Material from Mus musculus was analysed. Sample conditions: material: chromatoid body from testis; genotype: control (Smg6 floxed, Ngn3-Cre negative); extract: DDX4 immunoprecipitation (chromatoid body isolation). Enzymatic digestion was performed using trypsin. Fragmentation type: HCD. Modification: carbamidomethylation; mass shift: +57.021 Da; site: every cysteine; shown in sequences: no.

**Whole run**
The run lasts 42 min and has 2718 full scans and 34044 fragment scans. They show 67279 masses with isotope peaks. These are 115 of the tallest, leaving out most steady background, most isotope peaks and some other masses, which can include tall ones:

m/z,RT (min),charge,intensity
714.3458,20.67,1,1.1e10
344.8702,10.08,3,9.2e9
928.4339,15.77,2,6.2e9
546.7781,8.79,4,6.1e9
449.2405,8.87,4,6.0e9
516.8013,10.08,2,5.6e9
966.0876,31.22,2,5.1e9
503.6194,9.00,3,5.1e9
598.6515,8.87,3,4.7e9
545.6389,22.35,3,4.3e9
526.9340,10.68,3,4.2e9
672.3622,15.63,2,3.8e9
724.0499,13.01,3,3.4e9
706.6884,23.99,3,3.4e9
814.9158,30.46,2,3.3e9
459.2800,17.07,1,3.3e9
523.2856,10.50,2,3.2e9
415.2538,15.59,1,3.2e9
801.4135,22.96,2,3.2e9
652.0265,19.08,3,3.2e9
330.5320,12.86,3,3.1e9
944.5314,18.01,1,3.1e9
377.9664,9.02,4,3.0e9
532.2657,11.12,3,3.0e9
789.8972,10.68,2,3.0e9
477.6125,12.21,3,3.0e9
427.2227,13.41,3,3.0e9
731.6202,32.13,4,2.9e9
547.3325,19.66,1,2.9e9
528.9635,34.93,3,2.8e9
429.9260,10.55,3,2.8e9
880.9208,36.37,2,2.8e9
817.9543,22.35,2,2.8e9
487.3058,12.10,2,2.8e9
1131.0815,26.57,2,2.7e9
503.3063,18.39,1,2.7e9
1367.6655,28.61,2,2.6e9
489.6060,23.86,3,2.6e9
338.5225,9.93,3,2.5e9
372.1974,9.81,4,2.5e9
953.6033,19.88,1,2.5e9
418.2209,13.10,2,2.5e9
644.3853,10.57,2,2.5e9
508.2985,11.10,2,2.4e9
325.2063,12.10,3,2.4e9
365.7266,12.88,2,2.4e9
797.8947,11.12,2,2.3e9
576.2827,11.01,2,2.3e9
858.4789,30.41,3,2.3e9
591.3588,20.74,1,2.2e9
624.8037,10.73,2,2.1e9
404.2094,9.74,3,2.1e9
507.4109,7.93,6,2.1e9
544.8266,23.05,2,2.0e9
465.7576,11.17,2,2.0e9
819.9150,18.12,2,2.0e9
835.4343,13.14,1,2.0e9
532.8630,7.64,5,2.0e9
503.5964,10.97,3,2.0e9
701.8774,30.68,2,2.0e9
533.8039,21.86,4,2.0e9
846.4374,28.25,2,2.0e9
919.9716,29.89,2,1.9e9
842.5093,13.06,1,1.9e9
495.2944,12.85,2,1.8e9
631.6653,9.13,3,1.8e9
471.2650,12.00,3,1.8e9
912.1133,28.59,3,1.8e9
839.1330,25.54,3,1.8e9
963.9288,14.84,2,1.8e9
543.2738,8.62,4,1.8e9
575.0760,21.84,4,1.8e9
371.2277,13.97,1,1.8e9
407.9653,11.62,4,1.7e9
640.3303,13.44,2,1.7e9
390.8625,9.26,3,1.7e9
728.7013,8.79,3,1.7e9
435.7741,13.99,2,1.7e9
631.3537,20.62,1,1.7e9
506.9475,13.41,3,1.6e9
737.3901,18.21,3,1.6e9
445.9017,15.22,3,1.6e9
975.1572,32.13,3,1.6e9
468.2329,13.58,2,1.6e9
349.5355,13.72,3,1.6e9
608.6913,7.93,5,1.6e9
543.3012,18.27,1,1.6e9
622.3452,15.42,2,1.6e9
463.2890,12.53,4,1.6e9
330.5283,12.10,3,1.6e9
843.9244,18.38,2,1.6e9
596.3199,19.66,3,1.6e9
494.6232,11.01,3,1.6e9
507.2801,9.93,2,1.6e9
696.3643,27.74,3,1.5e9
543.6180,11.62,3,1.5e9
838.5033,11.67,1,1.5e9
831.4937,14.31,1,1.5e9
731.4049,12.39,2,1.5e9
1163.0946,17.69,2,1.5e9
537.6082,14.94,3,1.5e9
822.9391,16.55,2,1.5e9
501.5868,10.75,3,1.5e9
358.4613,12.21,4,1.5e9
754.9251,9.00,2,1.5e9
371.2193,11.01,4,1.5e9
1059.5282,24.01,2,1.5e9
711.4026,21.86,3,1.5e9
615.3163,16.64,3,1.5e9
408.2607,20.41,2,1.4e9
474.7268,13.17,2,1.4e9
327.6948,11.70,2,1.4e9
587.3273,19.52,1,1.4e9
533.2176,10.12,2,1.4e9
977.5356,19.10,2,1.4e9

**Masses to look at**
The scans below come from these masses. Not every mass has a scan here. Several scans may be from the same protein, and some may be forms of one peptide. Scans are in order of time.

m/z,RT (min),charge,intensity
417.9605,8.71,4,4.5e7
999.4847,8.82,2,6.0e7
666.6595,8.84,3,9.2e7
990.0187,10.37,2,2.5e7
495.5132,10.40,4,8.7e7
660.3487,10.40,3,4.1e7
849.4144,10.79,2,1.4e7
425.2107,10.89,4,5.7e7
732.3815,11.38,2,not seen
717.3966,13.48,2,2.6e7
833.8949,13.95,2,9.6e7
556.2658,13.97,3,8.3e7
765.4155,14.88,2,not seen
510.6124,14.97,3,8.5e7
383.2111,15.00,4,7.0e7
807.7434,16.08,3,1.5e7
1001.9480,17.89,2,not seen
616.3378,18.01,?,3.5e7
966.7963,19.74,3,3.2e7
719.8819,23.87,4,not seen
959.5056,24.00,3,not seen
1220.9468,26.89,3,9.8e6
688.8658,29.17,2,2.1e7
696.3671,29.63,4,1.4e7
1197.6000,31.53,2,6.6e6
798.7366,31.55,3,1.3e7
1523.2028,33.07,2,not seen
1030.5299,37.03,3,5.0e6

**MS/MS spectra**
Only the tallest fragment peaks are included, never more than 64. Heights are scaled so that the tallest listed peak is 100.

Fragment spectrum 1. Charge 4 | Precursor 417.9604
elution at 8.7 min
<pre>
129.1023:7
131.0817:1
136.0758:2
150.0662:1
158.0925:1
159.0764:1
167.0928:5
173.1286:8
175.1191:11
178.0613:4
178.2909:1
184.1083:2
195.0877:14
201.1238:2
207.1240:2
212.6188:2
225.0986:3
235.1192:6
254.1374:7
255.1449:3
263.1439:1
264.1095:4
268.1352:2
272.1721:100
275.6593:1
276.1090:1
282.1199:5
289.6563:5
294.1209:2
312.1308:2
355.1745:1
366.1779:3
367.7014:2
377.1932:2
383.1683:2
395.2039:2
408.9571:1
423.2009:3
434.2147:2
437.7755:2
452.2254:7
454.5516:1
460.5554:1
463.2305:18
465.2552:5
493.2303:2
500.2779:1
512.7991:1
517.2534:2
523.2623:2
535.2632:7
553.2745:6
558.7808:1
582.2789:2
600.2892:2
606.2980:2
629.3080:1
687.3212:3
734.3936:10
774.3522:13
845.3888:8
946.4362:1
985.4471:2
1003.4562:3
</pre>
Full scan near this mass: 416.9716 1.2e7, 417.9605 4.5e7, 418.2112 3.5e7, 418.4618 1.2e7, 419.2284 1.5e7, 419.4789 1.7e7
Matches:
1. GHSLGTASSHPHIDPR | high
Ion assignments: int(GT-CO) (131.0817), y1-NH3 (158.0925), int(GT) (159.0764), a2 (167.0928), int(SL-CO) (173.1286), y1 (175.1191), b2 (195.0877), int(SL) (201.1238), int(HP-CO) (207.1240), int(HS) (225.0986), int(HP) (235.1192), y2-NH3 (255.1449), b3-H2O (264.1095), b6-H2O 2+ (268.1352), y2 (272.1721), b3 (282.1199), int(SSH-H2O) (294.1209), int(SSH) (312.1308), int(HID) (366.1779), y6 2+ (367.7014), b4-H2O (377.1932), int(ASSH) (383.1683), b4 (395.2039), b5-H2O (434.2147), b5 (452.2254), int(PHID) (463.2305), y4 (500.2779), y9 2+ (523.2623), b6-H2O (535.2632), b6 (553.2745), y10 2+ (558.7808), b7-H2O (606.2980), y12-NH3 2+ (629.3080), y6 (734.3936)

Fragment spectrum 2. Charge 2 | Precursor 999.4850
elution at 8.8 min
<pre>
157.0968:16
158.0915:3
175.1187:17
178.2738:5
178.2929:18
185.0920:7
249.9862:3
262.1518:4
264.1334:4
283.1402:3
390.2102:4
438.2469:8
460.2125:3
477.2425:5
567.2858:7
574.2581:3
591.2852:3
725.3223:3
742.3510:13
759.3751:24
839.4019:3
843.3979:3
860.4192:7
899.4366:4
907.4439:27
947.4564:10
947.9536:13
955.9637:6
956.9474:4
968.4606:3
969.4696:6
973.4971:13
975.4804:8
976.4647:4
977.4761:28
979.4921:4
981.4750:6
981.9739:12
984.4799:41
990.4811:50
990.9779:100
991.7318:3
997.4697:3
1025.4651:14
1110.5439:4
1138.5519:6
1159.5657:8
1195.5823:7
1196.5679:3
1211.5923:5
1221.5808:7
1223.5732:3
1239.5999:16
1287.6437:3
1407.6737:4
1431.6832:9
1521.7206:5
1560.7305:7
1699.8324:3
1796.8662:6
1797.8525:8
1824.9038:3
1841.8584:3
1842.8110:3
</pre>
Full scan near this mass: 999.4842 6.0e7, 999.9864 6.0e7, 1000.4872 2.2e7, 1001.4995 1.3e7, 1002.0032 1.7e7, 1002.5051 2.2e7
Matches:
1. SPPREGSQGELTPANSQSR | high
Ion assignments: a2 (157.0968), y1-NH3 (158.0915), y1 (175.1187), b2 (185.0920), y2 (262.1518), b3-H2O (264.1334), int(PAN) (283.1402), y3 (390.2102), b4 (438.2469), y4-NH3 (460.2125), y4 (477.2425), b5 (567.2858), y5-NH3 (574.2581), y5 (591.2852), y7-NH3 (742.3510), y7 (759.3751), b8 (839.4019), y8-NH3 (843.3979), y8 (860.4192), y17 2+ (907.4439), y18-NH3 2+ (947.4564), y18-NH3 2+ M+1 (947.9536), y18 2+ (955.9637), y9 (973.4971), parent-H2O 2+ (990.4811), parent-NH3 2+ (990.9779), a10 (997.4697), b10 (1025.4651), b11 (1138.5519), y11 (1159.5657), b12-H2O (1221.5808), b12 (1239.5999), y12 (1287.6437), b14 (1407.6737), y14 (1431.6832), b15 (1521.7206), y15 (1560.7305), y17-NH3 (1796.8662)

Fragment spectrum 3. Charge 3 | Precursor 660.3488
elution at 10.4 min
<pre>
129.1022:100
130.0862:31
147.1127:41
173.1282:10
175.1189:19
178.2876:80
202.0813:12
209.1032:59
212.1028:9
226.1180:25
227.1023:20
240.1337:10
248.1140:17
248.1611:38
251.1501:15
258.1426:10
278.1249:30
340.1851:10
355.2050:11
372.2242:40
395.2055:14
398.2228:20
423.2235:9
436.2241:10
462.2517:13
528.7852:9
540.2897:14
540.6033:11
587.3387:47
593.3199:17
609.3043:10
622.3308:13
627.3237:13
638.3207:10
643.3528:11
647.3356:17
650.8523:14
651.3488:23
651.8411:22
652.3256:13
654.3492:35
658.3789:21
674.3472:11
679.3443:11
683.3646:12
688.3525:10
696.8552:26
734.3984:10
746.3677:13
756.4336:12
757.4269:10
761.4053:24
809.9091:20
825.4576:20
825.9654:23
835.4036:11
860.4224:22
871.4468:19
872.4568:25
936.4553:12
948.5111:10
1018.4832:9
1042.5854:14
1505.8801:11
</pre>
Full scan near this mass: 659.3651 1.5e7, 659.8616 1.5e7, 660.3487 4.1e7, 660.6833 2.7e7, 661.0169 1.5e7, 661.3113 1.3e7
Matches:
1. NSQKVDRLDGAHAPELTK | high
Ion assignments: y1-H2O (129.1022), y1-NH3 (130.0862), y1 (147.1127), b2 (202.0813), y2 (248.1611), int(PEL) (340.1851), y7 2+ (398.2228), y9 2+ (462.2517), b9 2+ (528.7852), y5 (587.3387), y17 3+ (622.3308), b12-H2O 2+ (652.3256), y12 2+ (654.3492), y6 (658.3789), b13-NH3 2+ (688.3525), b13 2+ (696.8552), y14 2+ (761.4053), b15 2+ (809.9091), y15 2+ (825.4576), y15 2+ M+1 (825.9654)

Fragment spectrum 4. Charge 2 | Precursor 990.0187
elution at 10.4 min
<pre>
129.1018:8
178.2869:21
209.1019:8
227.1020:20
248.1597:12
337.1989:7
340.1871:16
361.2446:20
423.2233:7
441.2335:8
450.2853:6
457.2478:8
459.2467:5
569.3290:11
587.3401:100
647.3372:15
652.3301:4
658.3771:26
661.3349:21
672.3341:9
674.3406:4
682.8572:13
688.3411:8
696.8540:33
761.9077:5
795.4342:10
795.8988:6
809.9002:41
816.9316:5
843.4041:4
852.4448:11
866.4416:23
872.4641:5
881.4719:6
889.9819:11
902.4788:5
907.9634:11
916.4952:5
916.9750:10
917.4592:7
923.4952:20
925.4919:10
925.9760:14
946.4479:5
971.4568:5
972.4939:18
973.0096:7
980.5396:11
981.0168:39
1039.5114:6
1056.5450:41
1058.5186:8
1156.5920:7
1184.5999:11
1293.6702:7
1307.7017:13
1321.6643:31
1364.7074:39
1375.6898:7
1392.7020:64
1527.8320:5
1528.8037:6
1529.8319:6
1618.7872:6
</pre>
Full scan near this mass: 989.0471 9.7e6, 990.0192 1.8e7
The same neutral mass as scan 3, at another charge and at about the same time. The peaks in common include scan 3's b13 2+, b15 2+, y2, y5 and y6.
Matches:
1. NSQKVDRLDGAHAPELTK | fairly high
Ion assignments: y1-H2O (129.1018), int(AH) (209.1019), int(PE) (227.1020), y2 (248.1597), int(PEL) (340.1871), y3 (361.2446), int(PELT) (441.2335), y5-H2O (569.3290), y5 (587.3401), b12-H2O 2+ (652.3301), y6 (658.3771), b12 2+ (661.3349), b6 (672.3341), b13-NH3 2+ (688.3411), b13 2+ (696.8540), y7 (795.4342), b15 2+ (809.9002), y15-NH3 2+ (816.9316), b16 2+ (866.4416), b17-H2O 2+ (907.9634), b17 2+ (916.9750), y9 (923.4952), parent-H2O 2+ (981.0168), b9-NH3 (1039.5114), b9 (1056.5450), b11 (1184.5999), a12 (1293.6702), y12 (1307.7017), b12 (1321.6643), a13 (1364.7074), b13 (1392.7020), b15 (1618.7872)

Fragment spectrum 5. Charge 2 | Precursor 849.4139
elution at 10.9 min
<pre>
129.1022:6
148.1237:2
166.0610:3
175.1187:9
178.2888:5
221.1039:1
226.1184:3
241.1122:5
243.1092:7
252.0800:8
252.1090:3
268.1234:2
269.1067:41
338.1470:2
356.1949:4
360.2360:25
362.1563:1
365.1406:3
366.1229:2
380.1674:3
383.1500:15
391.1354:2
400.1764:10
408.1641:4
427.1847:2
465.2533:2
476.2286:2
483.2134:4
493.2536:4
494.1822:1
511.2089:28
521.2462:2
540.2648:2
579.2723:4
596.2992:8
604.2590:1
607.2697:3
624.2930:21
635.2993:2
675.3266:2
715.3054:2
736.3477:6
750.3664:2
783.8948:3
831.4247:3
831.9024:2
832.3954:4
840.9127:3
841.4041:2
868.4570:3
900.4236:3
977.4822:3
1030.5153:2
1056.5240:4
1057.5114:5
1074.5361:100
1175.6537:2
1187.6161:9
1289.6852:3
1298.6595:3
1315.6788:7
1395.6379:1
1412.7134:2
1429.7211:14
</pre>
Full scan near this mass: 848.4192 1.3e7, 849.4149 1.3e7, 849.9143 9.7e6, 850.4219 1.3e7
Matches:
1. MHNQIPQITCDGKR | high
Ion assignments: y1 (175.1187), int(PQ) (226.1184), a2 (241.1122), int(NQ) (243.1092), int(HN) (252.1090), b2 (269.1067), int(NQI) (356.1949), y3 (360.2360), b3-H2O (365.1406), b3-NH3 (366.1229), int(HNQ) (380.1674), b3 (383.1500), a4 (483.2134), int(HNQI) (493.2536), b4-NH3 (494.1822), b4 (511.2089), a5 (596.2992), b5-NH3 (607.2697), b5 (624.2930), y5 (635.2993), int(PQITCD) (715.3054), y6 (736.3477), y13 2+ (783.8948), y7-NH3 (832.3954), y8 (977.4822), y9-H2O (1056.5240), y9-NH3 (1057.5114), y9 (1074.5361), y10 (1187.6161), y11-NH3 (1298.6595), y11 (1315.6788), y12 (1429.7211)

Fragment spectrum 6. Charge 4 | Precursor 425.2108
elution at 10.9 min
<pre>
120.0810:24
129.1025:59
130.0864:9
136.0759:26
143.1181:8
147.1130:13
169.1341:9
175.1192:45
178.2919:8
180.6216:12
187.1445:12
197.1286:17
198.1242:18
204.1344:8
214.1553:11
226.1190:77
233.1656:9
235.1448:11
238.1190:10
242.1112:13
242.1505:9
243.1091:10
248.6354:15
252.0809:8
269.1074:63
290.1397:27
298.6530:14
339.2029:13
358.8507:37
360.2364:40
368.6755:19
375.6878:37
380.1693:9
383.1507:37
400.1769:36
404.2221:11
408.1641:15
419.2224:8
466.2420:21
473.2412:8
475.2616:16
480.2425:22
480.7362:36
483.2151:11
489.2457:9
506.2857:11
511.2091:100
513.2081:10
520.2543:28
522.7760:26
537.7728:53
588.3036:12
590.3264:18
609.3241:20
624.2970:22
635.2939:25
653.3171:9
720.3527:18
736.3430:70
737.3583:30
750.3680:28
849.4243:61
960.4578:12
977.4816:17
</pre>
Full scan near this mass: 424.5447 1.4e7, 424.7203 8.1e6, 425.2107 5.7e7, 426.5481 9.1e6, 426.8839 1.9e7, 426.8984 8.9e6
Same neutral mass as scan 5, at another charge and at about the same time. Recurring here: scan 5's b3, b4, b5, y1, y3, y5, y6 and y8.
Matches:
1. MHNQIPQITCDGKR | high
Ion assignments: y1 (175.1192), y3 2+ (180.6216), int(PQ-CO) (198.1242), int(QI-CO) (214.1553), int(PQ) (226.1190), int(QI) (242.1505), int(NQ) (243.1091), b2 (269.1074), int(QIP) (339.2029), y9 3+ (358.8507), y3 (360.2364), y6 2+ (368.6755), int(HNQ) (380.1693), b3 (383.1507), y4 (475.2616), y8-H2O 2+ (480.2425), y8-NH3 2+ (480.7362), a4 (483.2151), y8 2+ (489.2457), b4 (511.2091), y9 2+ (537.7728), b5 (624.2970), y5 (635.2939), y6 (736.3430), y7 (849.4243), y8-NH3 (960.4578), y8 (977.4816)

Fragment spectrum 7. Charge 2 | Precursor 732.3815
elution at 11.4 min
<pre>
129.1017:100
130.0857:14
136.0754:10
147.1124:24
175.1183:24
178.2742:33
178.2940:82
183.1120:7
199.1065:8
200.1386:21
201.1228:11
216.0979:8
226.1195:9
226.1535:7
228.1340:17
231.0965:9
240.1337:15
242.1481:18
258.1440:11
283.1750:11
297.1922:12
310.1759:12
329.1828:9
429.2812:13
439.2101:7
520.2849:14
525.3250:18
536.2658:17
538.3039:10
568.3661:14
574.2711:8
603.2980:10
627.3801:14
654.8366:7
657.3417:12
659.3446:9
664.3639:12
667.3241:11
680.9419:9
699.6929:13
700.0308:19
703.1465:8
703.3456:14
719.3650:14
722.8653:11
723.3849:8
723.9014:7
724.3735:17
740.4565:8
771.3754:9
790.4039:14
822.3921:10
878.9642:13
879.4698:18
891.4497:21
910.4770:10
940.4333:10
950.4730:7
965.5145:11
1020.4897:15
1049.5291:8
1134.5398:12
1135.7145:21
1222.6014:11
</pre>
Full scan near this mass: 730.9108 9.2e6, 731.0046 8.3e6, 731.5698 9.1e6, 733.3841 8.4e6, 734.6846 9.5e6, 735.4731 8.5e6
Matches:
1. LQQEAMVKPYEK | high
Ion assignments: y1-H2O (129.1017), y1-NH3 (130.0857), imm Y (136.0754), y1 (147.1124), b2 (242.1481), y2-H2O (258.1440), y3 (439.2101), y4 (536.2658), y10-NH3 2+ (603.2980), y5 (664.3639), y11-NH3 2+ (667.3241), parent-H2O 2+ (723.3849), b8-H2O (910.4770), y8 (965.5145), y10 (1222.6014)

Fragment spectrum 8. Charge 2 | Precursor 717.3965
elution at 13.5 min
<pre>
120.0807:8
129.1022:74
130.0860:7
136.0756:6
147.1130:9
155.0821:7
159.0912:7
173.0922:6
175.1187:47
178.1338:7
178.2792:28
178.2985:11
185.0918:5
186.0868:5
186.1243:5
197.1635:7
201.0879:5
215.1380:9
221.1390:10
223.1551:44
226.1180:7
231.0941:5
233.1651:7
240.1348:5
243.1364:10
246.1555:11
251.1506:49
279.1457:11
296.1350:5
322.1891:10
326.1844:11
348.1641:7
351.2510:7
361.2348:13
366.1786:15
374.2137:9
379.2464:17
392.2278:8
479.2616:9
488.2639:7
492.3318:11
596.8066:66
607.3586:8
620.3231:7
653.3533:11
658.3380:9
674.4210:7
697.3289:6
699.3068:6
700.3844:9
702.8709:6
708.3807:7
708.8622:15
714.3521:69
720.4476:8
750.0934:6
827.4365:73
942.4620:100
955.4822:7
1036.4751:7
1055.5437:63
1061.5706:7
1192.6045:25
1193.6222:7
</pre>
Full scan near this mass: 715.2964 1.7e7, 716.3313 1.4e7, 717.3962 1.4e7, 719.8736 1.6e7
Matches:
1. KIHIDLPNEQAR | high
Ion assignments: y1 (175.1187), int(IH-CO) (223.1551), y2 (246.1555), int(IH) (251.1506), a3 (351.2510), b3-H2O (361.2348), int(HID) (366.1786), y3 (374.2137), b3 (379.2464), int(IHID) (479.2616), b4 (492.3318), y10 2+ (596.8066), b5 (607.3586), y11 2+ (653.3533), y6-NH3 (697.3289), y6 (714.3521), y7 (827.4365), y8 (942.4620), y9 (1055.5437), y10 (1192.6045)

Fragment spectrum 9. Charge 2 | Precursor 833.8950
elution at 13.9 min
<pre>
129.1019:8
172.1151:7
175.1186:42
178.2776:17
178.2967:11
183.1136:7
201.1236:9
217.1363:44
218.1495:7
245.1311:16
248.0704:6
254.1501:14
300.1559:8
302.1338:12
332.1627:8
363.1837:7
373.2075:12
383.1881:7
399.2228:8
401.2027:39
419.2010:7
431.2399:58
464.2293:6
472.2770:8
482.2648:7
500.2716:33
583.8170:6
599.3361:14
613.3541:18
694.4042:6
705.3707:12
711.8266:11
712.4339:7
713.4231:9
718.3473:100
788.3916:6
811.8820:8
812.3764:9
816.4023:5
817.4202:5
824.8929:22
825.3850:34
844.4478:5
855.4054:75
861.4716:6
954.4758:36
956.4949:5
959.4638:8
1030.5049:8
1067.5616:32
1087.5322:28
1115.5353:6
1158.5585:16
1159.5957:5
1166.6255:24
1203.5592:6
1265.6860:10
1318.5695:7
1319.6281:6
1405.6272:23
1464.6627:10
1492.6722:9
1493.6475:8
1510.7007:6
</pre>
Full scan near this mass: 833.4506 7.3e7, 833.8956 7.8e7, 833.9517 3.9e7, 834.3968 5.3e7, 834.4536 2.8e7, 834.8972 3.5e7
Matches:
1. MLSCAGADRLQTGMR | high
Ion assignments: y1 (175.1186), a2 (217.1363), b2 (245.1311), b3 (332.1627), y3 (363.1837), y7 2+ (431.2399), y4 (464.2293), y6 (705.3707), y13 2+ (711.8266), parent-H2O 2+ (824.8929), parent-NH3 2+ (825.3850), y7-NH3 (844.4478), y7 (861.4716), y8-NH3 (959.4638), y9-NH3 (1030.5049), y10-NH3 (1087.5322), y11-NH3 (1158.5585), b11 (1203.5592), y13-NH3 (1405.6272), b14 (1492.6722)
Probably mixed in: VTAEVVLVHPGGGSTSR, charge 2, m/z 833.45; its peaks: b2 (201.1236), b4 (401.2027), b5 (500.2716), b6 (599.3361), y8 (718.3473), y9 (855.4054), y10 (954.4758), y11 (1067.5616), y12 (1166.6255)

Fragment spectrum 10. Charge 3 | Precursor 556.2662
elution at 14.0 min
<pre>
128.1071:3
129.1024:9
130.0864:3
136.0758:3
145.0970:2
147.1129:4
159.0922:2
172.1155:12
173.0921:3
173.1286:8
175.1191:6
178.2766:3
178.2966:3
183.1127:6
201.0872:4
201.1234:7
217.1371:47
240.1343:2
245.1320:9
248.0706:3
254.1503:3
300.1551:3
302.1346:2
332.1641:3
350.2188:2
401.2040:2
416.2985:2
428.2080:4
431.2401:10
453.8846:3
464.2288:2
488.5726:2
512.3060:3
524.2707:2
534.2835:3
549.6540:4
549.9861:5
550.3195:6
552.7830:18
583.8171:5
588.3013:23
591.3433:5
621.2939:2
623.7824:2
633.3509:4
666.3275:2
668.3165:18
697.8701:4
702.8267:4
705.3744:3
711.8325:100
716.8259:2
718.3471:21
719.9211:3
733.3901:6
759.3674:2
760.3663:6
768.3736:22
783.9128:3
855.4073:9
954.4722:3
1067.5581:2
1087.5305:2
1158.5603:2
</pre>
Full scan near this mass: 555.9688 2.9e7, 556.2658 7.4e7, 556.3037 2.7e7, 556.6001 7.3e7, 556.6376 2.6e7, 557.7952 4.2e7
The same neutral mass as scan 9, at another charge and at about the same time. Recurring here: scan 9's b2, b3, y1, y4, y6, y7 2+ and y13 2+.
Matches:
1. MLSCAGADRLQTGMR | high
Ion assignments: y1 (175.1191), a2 (217.1371), b2 (245.1320), int(SC) (248.0706), b3 (332.1641), y7 2+ (431.2401), y4 (464.2288), y9 2+ (524.2707), y10 2+ (552.7830), y11 2+ (588.3013), y12 2+ (668.3165), y13-H2O 2+ (702.8267), y6 (705.3744), y13 2+ (711.8325), y14-H2O 2+ (759.3674), y14 2+ (768.3736), y10-NH3 (1087.5305), y11-NH3 (1158.5603)
Probably mixed in: VTAEVVLVHPGGGSTSR, charge 3, m/z 555.97; its peaks: b2 (201.1234), b4 (401.2040), y7 (621.2939), y8 (718.3471), y9 (855.4073), y10 (954.4722), y11 (1067.5581)

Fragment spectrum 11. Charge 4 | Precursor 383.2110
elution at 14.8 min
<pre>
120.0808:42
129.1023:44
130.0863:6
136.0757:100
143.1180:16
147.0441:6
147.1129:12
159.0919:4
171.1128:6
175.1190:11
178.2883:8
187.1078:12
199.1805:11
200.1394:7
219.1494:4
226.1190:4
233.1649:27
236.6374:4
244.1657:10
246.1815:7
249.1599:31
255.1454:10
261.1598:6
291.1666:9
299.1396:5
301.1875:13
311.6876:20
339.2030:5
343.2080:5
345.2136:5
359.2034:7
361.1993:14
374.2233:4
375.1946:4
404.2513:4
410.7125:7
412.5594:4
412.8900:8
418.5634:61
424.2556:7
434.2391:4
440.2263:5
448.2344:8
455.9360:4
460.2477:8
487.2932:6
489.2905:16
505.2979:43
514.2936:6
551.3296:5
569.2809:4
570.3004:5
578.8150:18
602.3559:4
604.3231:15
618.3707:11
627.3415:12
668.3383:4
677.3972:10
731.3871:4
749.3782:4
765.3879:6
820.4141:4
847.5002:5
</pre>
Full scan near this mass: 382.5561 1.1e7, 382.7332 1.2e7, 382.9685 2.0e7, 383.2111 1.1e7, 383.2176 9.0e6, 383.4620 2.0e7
Matches:
1. YIPERGPLDKWR | high
Ion assignments: imm Y (136.0757), imm W (159.0919), y1 (175.1190), y3-NH3 2+ (236.6374), a2 (249.1599), y7 3+ (291.1666), y5 2+ (359.2034), y2 (361.1993), y10 3+ (418.5634), int(PERG) (440.2263), y3 (489.2905), y8 2+ (514.2936), y9-NH3 2+ (570.3004), y9 2+ (578.8150), y4 (604.3231), y10 2+ (627.3415)

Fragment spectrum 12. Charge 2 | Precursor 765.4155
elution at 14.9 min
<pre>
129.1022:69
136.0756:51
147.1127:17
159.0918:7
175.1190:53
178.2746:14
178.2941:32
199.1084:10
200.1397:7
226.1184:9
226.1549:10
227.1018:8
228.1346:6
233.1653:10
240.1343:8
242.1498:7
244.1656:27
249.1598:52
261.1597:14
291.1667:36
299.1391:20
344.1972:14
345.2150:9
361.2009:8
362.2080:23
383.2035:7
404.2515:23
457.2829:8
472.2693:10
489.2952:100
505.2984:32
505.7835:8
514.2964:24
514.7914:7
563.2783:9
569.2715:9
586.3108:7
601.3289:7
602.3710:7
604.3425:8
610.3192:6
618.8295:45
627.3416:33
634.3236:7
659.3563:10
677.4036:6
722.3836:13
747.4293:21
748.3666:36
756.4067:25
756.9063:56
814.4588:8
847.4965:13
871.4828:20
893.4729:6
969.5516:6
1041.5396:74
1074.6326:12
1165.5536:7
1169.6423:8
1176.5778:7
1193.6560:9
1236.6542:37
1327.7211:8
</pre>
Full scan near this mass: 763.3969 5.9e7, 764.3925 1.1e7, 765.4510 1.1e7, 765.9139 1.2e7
Same neutral mass as scan 11, in a different charge state and at about the same time. The peaks in common include that scan's y1, y2, y3, y8 2+ and y10 2+.
Matches:
1. YIPERGPLDKWR | high
Ion assignments: imm Y (136.0756), imm W (159.0918), y1 (175.1190), int(PE-CO) (199.1084), int(PE) (227.1018), a2 (249.1598), y2 (361.2009), int(PER) (383.2035), y3-NH3 (472.2693), y3 (489.2952), y8-NH3 2+ (505.7835), y8 2+ (514.2964), y4-H2O (586.3108), y10-NH3 2+ (618.8295), y10 2+ (627.3416), b5 (659.3563), parent-H2O 2+ (756.4067), parent-NH3 2+ (756.9063), y6 (814.4588), y7 (871.4828), b9 (1041.5396), b10 (1169.6423), y10-NH3 (1236.6542)

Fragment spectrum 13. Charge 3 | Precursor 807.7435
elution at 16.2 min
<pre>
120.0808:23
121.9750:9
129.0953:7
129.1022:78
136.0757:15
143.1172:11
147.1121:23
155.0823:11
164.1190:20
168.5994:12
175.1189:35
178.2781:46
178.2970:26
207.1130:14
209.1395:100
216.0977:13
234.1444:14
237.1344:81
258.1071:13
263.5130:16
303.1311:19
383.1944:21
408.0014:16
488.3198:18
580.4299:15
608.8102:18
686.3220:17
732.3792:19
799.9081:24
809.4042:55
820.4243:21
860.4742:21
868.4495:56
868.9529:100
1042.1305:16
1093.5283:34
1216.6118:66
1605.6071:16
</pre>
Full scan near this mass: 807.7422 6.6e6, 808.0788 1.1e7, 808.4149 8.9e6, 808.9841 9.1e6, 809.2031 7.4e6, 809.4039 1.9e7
Matches:
1. HVSSGAFPPSTNEHLKEDLSLR | fairly high
Ion assignments: imm F (120.0808), y1 (175.1189), a2 (209.1395), int(SGA) (216.0977), b2 (237.1344), int(STN) (303.1311), b8-H2O 2+ (383.1944), y4 (488.3198), b7 (686.3220), y6 (732.3792), y7 (860.4742), y15 2+ (868.4495), y15 2+ M+1 (868.9529)

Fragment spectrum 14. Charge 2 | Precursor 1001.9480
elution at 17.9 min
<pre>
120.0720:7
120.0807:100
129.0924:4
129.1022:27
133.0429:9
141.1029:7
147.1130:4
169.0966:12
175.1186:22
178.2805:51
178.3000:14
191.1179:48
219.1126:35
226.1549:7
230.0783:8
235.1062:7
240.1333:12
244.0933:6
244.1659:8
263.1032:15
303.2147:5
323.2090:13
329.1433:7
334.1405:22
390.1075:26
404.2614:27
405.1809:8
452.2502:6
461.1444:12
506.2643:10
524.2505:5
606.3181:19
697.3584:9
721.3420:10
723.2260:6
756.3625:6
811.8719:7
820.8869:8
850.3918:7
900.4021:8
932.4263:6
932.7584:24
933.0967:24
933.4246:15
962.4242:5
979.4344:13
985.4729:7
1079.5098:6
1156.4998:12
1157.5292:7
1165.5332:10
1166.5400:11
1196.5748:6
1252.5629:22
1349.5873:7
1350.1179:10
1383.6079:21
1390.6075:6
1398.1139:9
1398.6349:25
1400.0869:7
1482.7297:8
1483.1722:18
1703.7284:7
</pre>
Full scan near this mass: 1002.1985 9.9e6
Matches: no reliable match

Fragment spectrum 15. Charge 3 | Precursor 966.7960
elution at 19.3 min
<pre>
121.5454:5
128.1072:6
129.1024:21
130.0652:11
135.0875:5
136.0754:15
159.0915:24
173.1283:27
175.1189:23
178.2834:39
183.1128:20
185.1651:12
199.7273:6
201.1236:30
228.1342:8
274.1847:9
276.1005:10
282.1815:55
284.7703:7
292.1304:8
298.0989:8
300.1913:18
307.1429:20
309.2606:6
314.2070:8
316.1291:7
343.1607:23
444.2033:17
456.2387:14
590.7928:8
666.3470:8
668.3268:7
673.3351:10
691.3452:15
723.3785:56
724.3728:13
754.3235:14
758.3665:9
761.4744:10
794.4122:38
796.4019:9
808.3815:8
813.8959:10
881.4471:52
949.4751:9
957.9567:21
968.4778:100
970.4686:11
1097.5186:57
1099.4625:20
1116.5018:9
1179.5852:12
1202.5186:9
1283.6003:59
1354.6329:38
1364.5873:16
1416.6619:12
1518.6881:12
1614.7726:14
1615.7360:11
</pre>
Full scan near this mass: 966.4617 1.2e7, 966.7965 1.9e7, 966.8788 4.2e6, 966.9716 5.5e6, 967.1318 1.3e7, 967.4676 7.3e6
Matches: unidentified

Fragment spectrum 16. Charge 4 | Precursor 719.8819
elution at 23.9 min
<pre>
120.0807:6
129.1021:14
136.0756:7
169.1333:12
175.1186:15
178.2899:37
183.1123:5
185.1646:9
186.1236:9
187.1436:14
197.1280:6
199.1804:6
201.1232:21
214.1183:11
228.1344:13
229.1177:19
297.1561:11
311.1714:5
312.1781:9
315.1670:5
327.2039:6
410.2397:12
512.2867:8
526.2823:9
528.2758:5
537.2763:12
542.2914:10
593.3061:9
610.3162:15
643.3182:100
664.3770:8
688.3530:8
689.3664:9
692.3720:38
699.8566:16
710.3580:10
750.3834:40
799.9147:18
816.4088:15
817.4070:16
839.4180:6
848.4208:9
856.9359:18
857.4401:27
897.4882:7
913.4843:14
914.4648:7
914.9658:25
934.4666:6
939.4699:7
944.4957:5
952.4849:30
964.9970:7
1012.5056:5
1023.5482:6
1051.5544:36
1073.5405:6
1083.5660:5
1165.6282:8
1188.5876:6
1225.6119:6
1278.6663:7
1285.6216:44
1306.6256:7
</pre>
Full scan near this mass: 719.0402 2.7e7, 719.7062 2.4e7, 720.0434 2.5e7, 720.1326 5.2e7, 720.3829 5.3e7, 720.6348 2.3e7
Matches:
1. GIDIHGVPYVINVTLPDEKQNYVHR | high
Ion assignments: imm Y (136.0756), int(VP-CO) (169.1333), y1 (175.1186), int(VT-H2O) (183.1123), int(NV-CO) (186.1236), int(VP) (197.1280), int(VT) (201.1232), int(NV) (214.1183), int(IN) (228.1344), int(ID) (229.1177), b6 2+ (297.1561), y2 (312.1781), int(NVT) (315.1670), int(VIN) (327.2039), b10 2+ (526.2823), y8-H2O 2+ (528.2758), y8 2+ (537.2763), b6 (593.3061), y10 2+ (643.3182), a7 (664.3770), y5 (688.3530), b13 2+ (689.3664), b7 (692.3720), y11 2+ (699.8566), y12 2+ (750.3834), y13 2+ (799.9147), y6 (816.4088), y14-NH3 2+ (848.4208), y14 2+ (856.9359), y14 2+ M+1 (857.4401), y15 2+ (913.4843), b9-H2O (934.4666), y7 (944.4957), b9 (952.4849), b10 (1051.5544), y8 (1073.5405), y9 (1188.5876), b12 (1278.6663), y10 (1285.6216)

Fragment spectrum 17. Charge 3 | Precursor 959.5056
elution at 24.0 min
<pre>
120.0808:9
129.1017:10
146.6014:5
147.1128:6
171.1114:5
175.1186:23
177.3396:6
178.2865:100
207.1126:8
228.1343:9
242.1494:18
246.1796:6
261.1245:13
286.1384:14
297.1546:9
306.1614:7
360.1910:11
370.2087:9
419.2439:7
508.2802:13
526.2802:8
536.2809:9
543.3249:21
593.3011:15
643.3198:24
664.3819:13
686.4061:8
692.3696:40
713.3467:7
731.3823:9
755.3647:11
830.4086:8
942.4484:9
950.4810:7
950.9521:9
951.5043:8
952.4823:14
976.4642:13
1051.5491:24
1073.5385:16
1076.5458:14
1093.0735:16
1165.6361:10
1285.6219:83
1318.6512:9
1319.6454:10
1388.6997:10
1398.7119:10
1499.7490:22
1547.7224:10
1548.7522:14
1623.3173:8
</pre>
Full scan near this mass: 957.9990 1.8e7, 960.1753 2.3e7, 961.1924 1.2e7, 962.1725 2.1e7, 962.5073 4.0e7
The same neutral mass as scan 16, at another charge and at about the same time. The peaks in common include scan 16's b7, b9, b10, b10 2+, y1, y8, y10 and y10 2+.
Matches:
1. GIDIHGVPYVINVTLPDEKQNYVHR | high
Ion assignments: b2 (171.1114), y1 (175.1186), int(IN) (228.1343), int(PY) (261.1245), b3 (286.1384), b6 2+ (297.1546), int(VPY) (360.1910), b10 2+ (526.2802), b5 (536.2809), b6 (593.3011), y10 2+ (643.3198), b7 (692.3696), b14-NH3 2+ (731.3823), b9 (952.4823), b10 (1051.5491), y8 (1073.5385), y18 2+ (1093.0735), y10 (1285.6219), y11 (1398.7119), y12 (1499.7490)

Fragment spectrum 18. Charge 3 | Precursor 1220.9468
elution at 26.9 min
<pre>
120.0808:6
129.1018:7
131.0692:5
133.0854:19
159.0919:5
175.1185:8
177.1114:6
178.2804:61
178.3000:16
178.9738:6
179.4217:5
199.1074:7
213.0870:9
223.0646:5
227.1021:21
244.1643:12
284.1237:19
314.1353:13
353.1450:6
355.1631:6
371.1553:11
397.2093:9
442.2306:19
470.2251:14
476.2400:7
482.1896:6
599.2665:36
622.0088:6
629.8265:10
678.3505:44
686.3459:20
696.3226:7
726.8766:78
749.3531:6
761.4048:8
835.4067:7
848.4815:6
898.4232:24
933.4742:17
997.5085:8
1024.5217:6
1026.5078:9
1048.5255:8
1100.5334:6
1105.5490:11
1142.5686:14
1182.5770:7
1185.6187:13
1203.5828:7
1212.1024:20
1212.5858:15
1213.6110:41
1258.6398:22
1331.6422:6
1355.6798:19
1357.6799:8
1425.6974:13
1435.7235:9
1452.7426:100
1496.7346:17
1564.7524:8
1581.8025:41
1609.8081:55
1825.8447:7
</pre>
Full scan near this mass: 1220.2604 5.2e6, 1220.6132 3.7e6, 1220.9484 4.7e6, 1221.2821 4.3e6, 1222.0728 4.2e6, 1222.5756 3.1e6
Matches:
1. LSEATRELQNAPDAIPESGVEPPPLDTAWVEATR via the M+1 peak | fairly high
Ion assignments: imm W (159.0919), y1 (175.1185), int(PE-CO) (199.1074), int(PD) (213.0870), int(PE) (227.1021), int(APD) (284.1237), int(PES) (314.1353), int(APDA) (355.1631), int(PESG) (371.1553), int(PDAI) (397.2093), b8-NH3 2+ (442.2306), int(PESGV) (470.2251), y4 (476.2400), int(PESGVE) (599.2665), y11 2+ (629.8265), y12 2+ (678.3505), y13 2+ (726.8766), y6 (761.4048), y8 (933.4742), b10 (1142.5686), a11 (1185.6187), b11 (1213.6110), y11 (1258.6398), y12 (1355.6798), b13 (1425.6974), y13-NH3 (1435.7235), y13 (1452.7426), b14 (1496.7346), y14-NH3 (1564.7524), y14 (1581.8025), b15 (1609.8081)

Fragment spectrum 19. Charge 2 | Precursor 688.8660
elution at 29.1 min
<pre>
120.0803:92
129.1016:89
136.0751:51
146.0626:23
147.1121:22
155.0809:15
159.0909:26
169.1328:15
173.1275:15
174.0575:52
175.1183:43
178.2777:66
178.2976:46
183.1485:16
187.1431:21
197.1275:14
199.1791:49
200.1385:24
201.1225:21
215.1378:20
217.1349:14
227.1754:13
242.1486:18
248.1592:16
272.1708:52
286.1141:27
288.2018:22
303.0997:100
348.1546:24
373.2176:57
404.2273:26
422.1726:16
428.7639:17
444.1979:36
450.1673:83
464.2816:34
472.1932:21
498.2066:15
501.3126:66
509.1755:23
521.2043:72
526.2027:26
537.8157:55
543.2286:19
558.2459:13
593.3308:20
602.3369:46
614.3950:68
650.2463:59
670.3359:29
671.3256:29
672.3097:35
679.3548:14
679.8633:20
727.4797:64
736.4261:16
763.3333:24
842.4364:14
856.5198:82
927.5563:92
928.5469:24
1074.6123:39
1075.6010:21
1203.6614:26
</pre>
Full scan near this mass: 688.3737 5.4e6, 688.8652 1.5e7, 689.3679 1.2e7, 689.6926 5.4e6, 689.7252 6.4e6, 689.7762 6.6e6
Matches:
1. [Acetyl]-MEFAELIKTPR | high
Ion assignments: imm F (120.0803), a1 (146.0626), b1 (174.0575), y1 (175.1183), int(LI-CO) (199.1791), int(LI) (227.1754), y2 (272.1708), b2 (303.0997), int(EFA) (348.1546), y3 (373.2176), a3 (422.1726), y7 2+ (428.7639), b3 (450.1673), y8 2+ (464.2816), y4 (501.3126), b4 (521.2043), y9 2+ (537.8157), y10-H2O 2+ (593.3308), y10 2+ (602.3369), y5 (614.3950), b5 (650.2463), parent-H2O 2+ (679.8633), y6 (727.4797), b6 (763.3333), y7 (856.5198), y8 (927.5563), y10 (1203.6614)

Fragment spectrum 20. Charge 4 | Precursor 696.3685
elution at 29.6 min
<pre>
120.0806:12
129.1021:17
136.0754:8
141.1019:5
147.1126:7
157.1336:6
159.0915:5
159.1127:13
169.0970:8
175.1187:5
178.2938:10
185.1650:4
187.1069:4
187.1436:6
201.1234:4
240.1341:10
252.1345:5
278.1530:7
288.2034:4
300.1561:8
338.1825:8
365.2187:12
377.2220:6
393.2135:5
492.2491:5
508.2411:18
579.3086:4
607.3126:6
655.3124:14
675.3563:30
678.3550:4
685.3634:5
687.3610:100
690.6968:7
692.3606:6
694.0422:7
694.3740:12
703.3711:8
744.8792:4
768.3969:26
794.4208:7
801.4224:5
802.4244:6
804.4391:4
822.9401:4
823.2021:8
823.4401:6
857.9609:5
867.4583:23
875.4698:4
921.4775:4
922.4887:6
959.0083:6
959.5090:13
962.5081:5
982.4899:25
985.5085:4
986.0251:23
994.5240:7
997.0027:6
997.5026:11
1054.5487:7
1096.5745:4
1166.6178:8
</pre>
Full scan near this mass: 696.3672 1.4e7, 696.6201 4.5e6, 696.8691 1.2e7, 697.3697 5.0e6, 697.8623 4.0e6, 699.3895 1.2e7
Matches:
1. TIRGFEALIEREWLQAGHPFQQR | low
Ion assignments: imm F (120.0806), imm W (159.0915), y1 (175.1187), a2 (187.1436), y5 2+ (338.1825), y5 (675.3563), b18 3+ (703.3711), b13 2+ (801.4224), b14 2+ (857.9609), b17 2+ (986.0251), b18 2+ (1054.5487)

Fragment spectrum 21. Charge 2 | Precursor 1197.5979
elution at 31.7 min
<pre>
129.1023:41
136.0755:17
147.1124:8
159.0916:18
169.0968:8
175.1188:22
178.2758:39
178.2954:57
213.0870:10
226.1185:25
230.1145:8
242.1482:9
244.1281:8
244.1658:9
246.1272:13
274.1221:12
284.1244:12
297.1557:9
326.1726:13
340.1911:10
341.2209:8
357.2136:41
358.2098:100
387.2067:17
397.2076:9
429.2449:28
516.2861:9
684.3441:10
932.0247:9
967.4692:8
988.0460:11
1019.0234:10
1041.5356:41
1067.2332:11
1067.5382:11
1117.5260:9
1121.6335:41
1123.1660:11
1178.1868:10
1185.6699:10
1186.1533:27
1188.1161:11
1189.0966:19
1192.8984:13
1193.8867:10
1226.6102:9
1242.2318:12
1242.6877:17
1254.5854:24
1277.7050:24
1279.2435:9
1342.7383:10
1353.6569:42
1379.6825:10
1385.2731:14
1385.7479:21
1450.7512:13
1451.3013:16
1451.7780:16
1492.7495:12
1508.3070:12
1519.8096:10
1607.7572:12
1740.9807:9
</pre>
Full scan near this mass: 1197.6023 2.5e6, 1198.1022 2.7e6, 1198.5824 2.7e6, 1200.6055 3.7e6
Matches:
1. CLLCGALSELHVPSEWLAPGGK | fairly high
Ion assignments: y1-H2O (129.1023), y1 (147.1124), imm W (159.0916), int(APG) (226.1185), int(GAL) (242.1482), y3-NH3 (244.1281), a2 (246.1272), b2 (274.1221), y4 (358.2098), b3 (387.2067), y5 (429.2449), y10 (1041.5356), b19 2+ (1067.5382), b10 (1117.5260), parent-NH3 2+ (1189.0966), b11 (1254.5854), b12 (1353.6569), y14 (1519.8096)

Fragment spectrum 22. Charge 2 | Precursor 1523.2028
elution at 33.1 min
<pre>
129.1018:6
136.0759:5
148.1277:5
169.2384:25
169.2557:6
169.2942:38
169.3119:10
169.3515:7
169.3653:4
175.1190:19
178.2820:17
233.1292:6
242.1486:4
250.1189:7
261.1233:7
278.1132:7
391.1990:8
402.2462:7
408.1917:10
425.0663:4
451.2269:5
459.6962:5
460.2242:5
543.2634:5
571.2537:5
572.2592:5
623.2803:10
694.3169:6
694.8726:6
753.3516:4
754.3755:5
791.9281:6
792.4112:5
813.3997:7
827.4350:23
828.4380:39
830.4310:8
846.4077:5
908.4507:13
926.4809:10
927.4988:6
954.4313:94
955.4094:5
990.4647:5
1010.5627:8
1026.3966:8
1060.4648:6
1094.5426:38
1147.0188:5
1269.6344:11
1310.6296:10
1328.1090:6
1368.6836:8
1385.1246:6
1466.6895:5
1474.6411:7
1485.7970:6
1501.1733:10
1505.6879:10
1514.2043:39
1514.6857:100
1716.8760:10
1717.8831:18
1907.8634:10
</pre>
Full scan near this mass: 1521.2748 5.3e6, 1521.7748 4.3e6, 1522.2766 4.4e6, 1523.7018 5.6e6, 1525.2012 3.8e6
Matches:
1. NYLSYLTAPDYSAFETDIMRNEFER | fairly high
Ion assignments: imm Y (136.0759), y1 (175.1190), a2 (250.1189), b2 (278.1132), b3 (391.1990), y3 (451.2269), b4-H2O (460.2242), b5-H2O (623.2803), y5 (694.3169), b6 (754.3755), b8-H2O (908.4507), y15 2+ (954.4313), y17 2+ (1060.4648), y8 (1094.5426), y10 (1310.6296), y22 2+ (1328.1090), parent-H2O 2+ (1514.2043), parent-NH3 2+ (1514.6857), y15 (1907.8634)

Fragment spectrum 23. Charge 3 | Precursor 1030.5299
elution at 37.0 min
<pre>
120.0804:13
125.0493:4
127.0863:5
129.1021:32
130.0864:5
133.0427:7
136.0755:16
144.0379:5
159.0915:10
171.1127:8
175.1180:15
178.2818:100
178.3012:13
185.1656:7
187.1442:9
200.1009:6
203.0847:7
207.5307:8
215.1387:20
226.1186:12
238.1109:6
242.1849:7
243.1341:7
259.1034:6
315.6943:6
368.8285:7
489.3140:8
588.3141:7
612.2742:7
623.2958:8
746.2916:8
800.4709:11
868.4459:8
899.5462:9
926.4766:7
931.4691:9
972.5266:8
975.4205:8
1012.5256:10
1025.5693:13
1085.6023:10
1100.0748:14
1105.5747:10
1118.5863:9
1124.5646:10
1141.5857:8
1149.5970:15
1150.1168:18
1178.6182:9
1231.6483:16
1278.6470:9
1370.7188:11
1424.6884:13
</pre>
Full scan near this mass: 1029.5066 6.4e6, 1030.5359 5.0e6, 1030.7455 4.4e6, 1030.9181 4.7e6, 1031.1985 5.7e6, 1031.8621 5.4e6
Matches:
1. EISGNQYVNEVTNAEKDLWVVIHLYR | fairly high
Ion assignments: imm Y (136.0755), imm W (159.0915), y1 (175.1180), a2 (215.1387), b2 (243.1341), int(SGN) (259.1034), y4 (588.3141), b6-NH3 (612.2742), y6 (800.4709), y7 (899.5462), y8 (1085.6023), y18 2+ (1100.0748), y19 2+ (1149.5970)

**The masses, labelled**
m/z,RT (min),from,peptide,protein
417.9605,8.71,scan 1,GHSLGTASSHPHIDPR,Vcpip1
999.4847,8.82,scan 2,SPPREGSQGELTPANSQSR,Gps1
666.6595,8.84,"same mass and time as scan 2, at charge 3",SPPREGSQGELTPANSQSR,Gps1
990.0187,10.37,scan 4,NSQKVDRLDGAHAPELTK,Glrx3
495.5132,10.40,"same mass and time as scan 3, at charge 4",NSQKVDRLDGAHAPELTK,Glrx3
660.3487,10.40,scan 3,NSQKVDRLDGAHAPELTK,Glrx3
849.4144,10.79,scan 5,MHNQIPQITCDGKR,Ddx1
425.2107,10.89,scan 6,MHNQIPQITCDGKR,Ddx1
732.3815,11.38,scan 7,LQQEAMVKPYEK,Pdcl2
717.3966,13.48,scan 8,KIHIDLPNEQAR,Psmc6
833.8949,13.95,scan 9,MLSCAGADRLQTGMR,Rpl10l (or a close relative)
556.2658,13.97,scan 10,MLSCAGADRLQTGMR,Rpl10l (or a close relative)
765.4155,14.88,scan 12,YIPERGPLDKWR,Rpl10l
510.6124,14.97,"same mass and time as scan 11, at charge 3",YIPERGPLDKWR,Rpl10l
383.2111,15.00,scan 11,YIPERGPLDKWR,Rpl10l
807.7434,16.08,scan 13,HVSSGAFPPSTNEHLKEDLSLR,Glrx3
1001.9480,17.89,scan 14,unlabelled,-
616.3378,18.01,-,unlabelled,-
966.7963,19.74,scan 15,unlabelled,-
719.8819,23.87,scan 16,GIDIHGVPYVINVTLPDEKQNYVHR,Ddx1
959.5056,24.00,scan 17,GIDIHGVPYVINVTLPDEKQNYVHR,Ddx1
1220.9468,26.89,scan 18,LSEATRELQNAPDAIPESGVEPPPLDTAWVEATR via the M+1 peak,Gps1
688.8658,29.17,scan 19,[Acetyl]-MEFAELIKTPR,Mtmr9
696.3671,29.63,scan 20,TIRGFEALIEREWLQAGHPFQQR (uncertain),"Mtmr9, if the peptide is right"
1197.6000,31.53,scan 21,CLLCGALSELHVPSEWLAPGGK,a variant or close relative of Vcpip1
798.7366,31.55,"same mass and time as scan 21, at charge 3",CLLCGALSELHVPSEWLAPGGK,a variant or close relative of Vcpip1
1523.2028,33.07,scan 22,NYLSYLTAPDYSAFETDIMRNEFER,Bcas2
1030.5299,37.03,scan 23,EISGNQYVNEVTNAEKDLWVVIHLYR,Pdcl2

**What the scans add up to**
- Scans 1 and 21: 2 peptides of Deubiquitinating protein VCPIP1 (Vcpip1, Q8CDG3) or of its close relatives.
- Scans 2 and 18: 2 peptides of COP9 signalosome complex subunit 1 (Gps1, Q99LD4). These scans cover residues 82-115 and 448-466 of its 471 residues.
- Scans 3, 4 and 13: 2 peptides of Glutaredoxin-3 (Glrx3, Q9CQM9). These scans cover residues 95-112 and 117-138 of its 337 residues.
- Scans 5, 6, 16 and 17: 2 peptides of ATP-dependent RNA helicase DDX1 (Ddx1, Q91VR5). These scans cover residues 387-400 and 578-602 of its 740 residues.
- Scans 7 and 23: 2 peptides of Phosducin-like protein 2 (Pdcl2, Q78Y63). These scans cover residues 37-48 and 94-119 of its 240 residues.
- Scans 9, 10, 11 and 12: 2 peptides of Large ribosomal subunit protein uL16-like (Rpl10l, P86048). These scans cover residues 102-116 and 199-210 of its 214 residues. 1 of the peptides could also come from a close relative.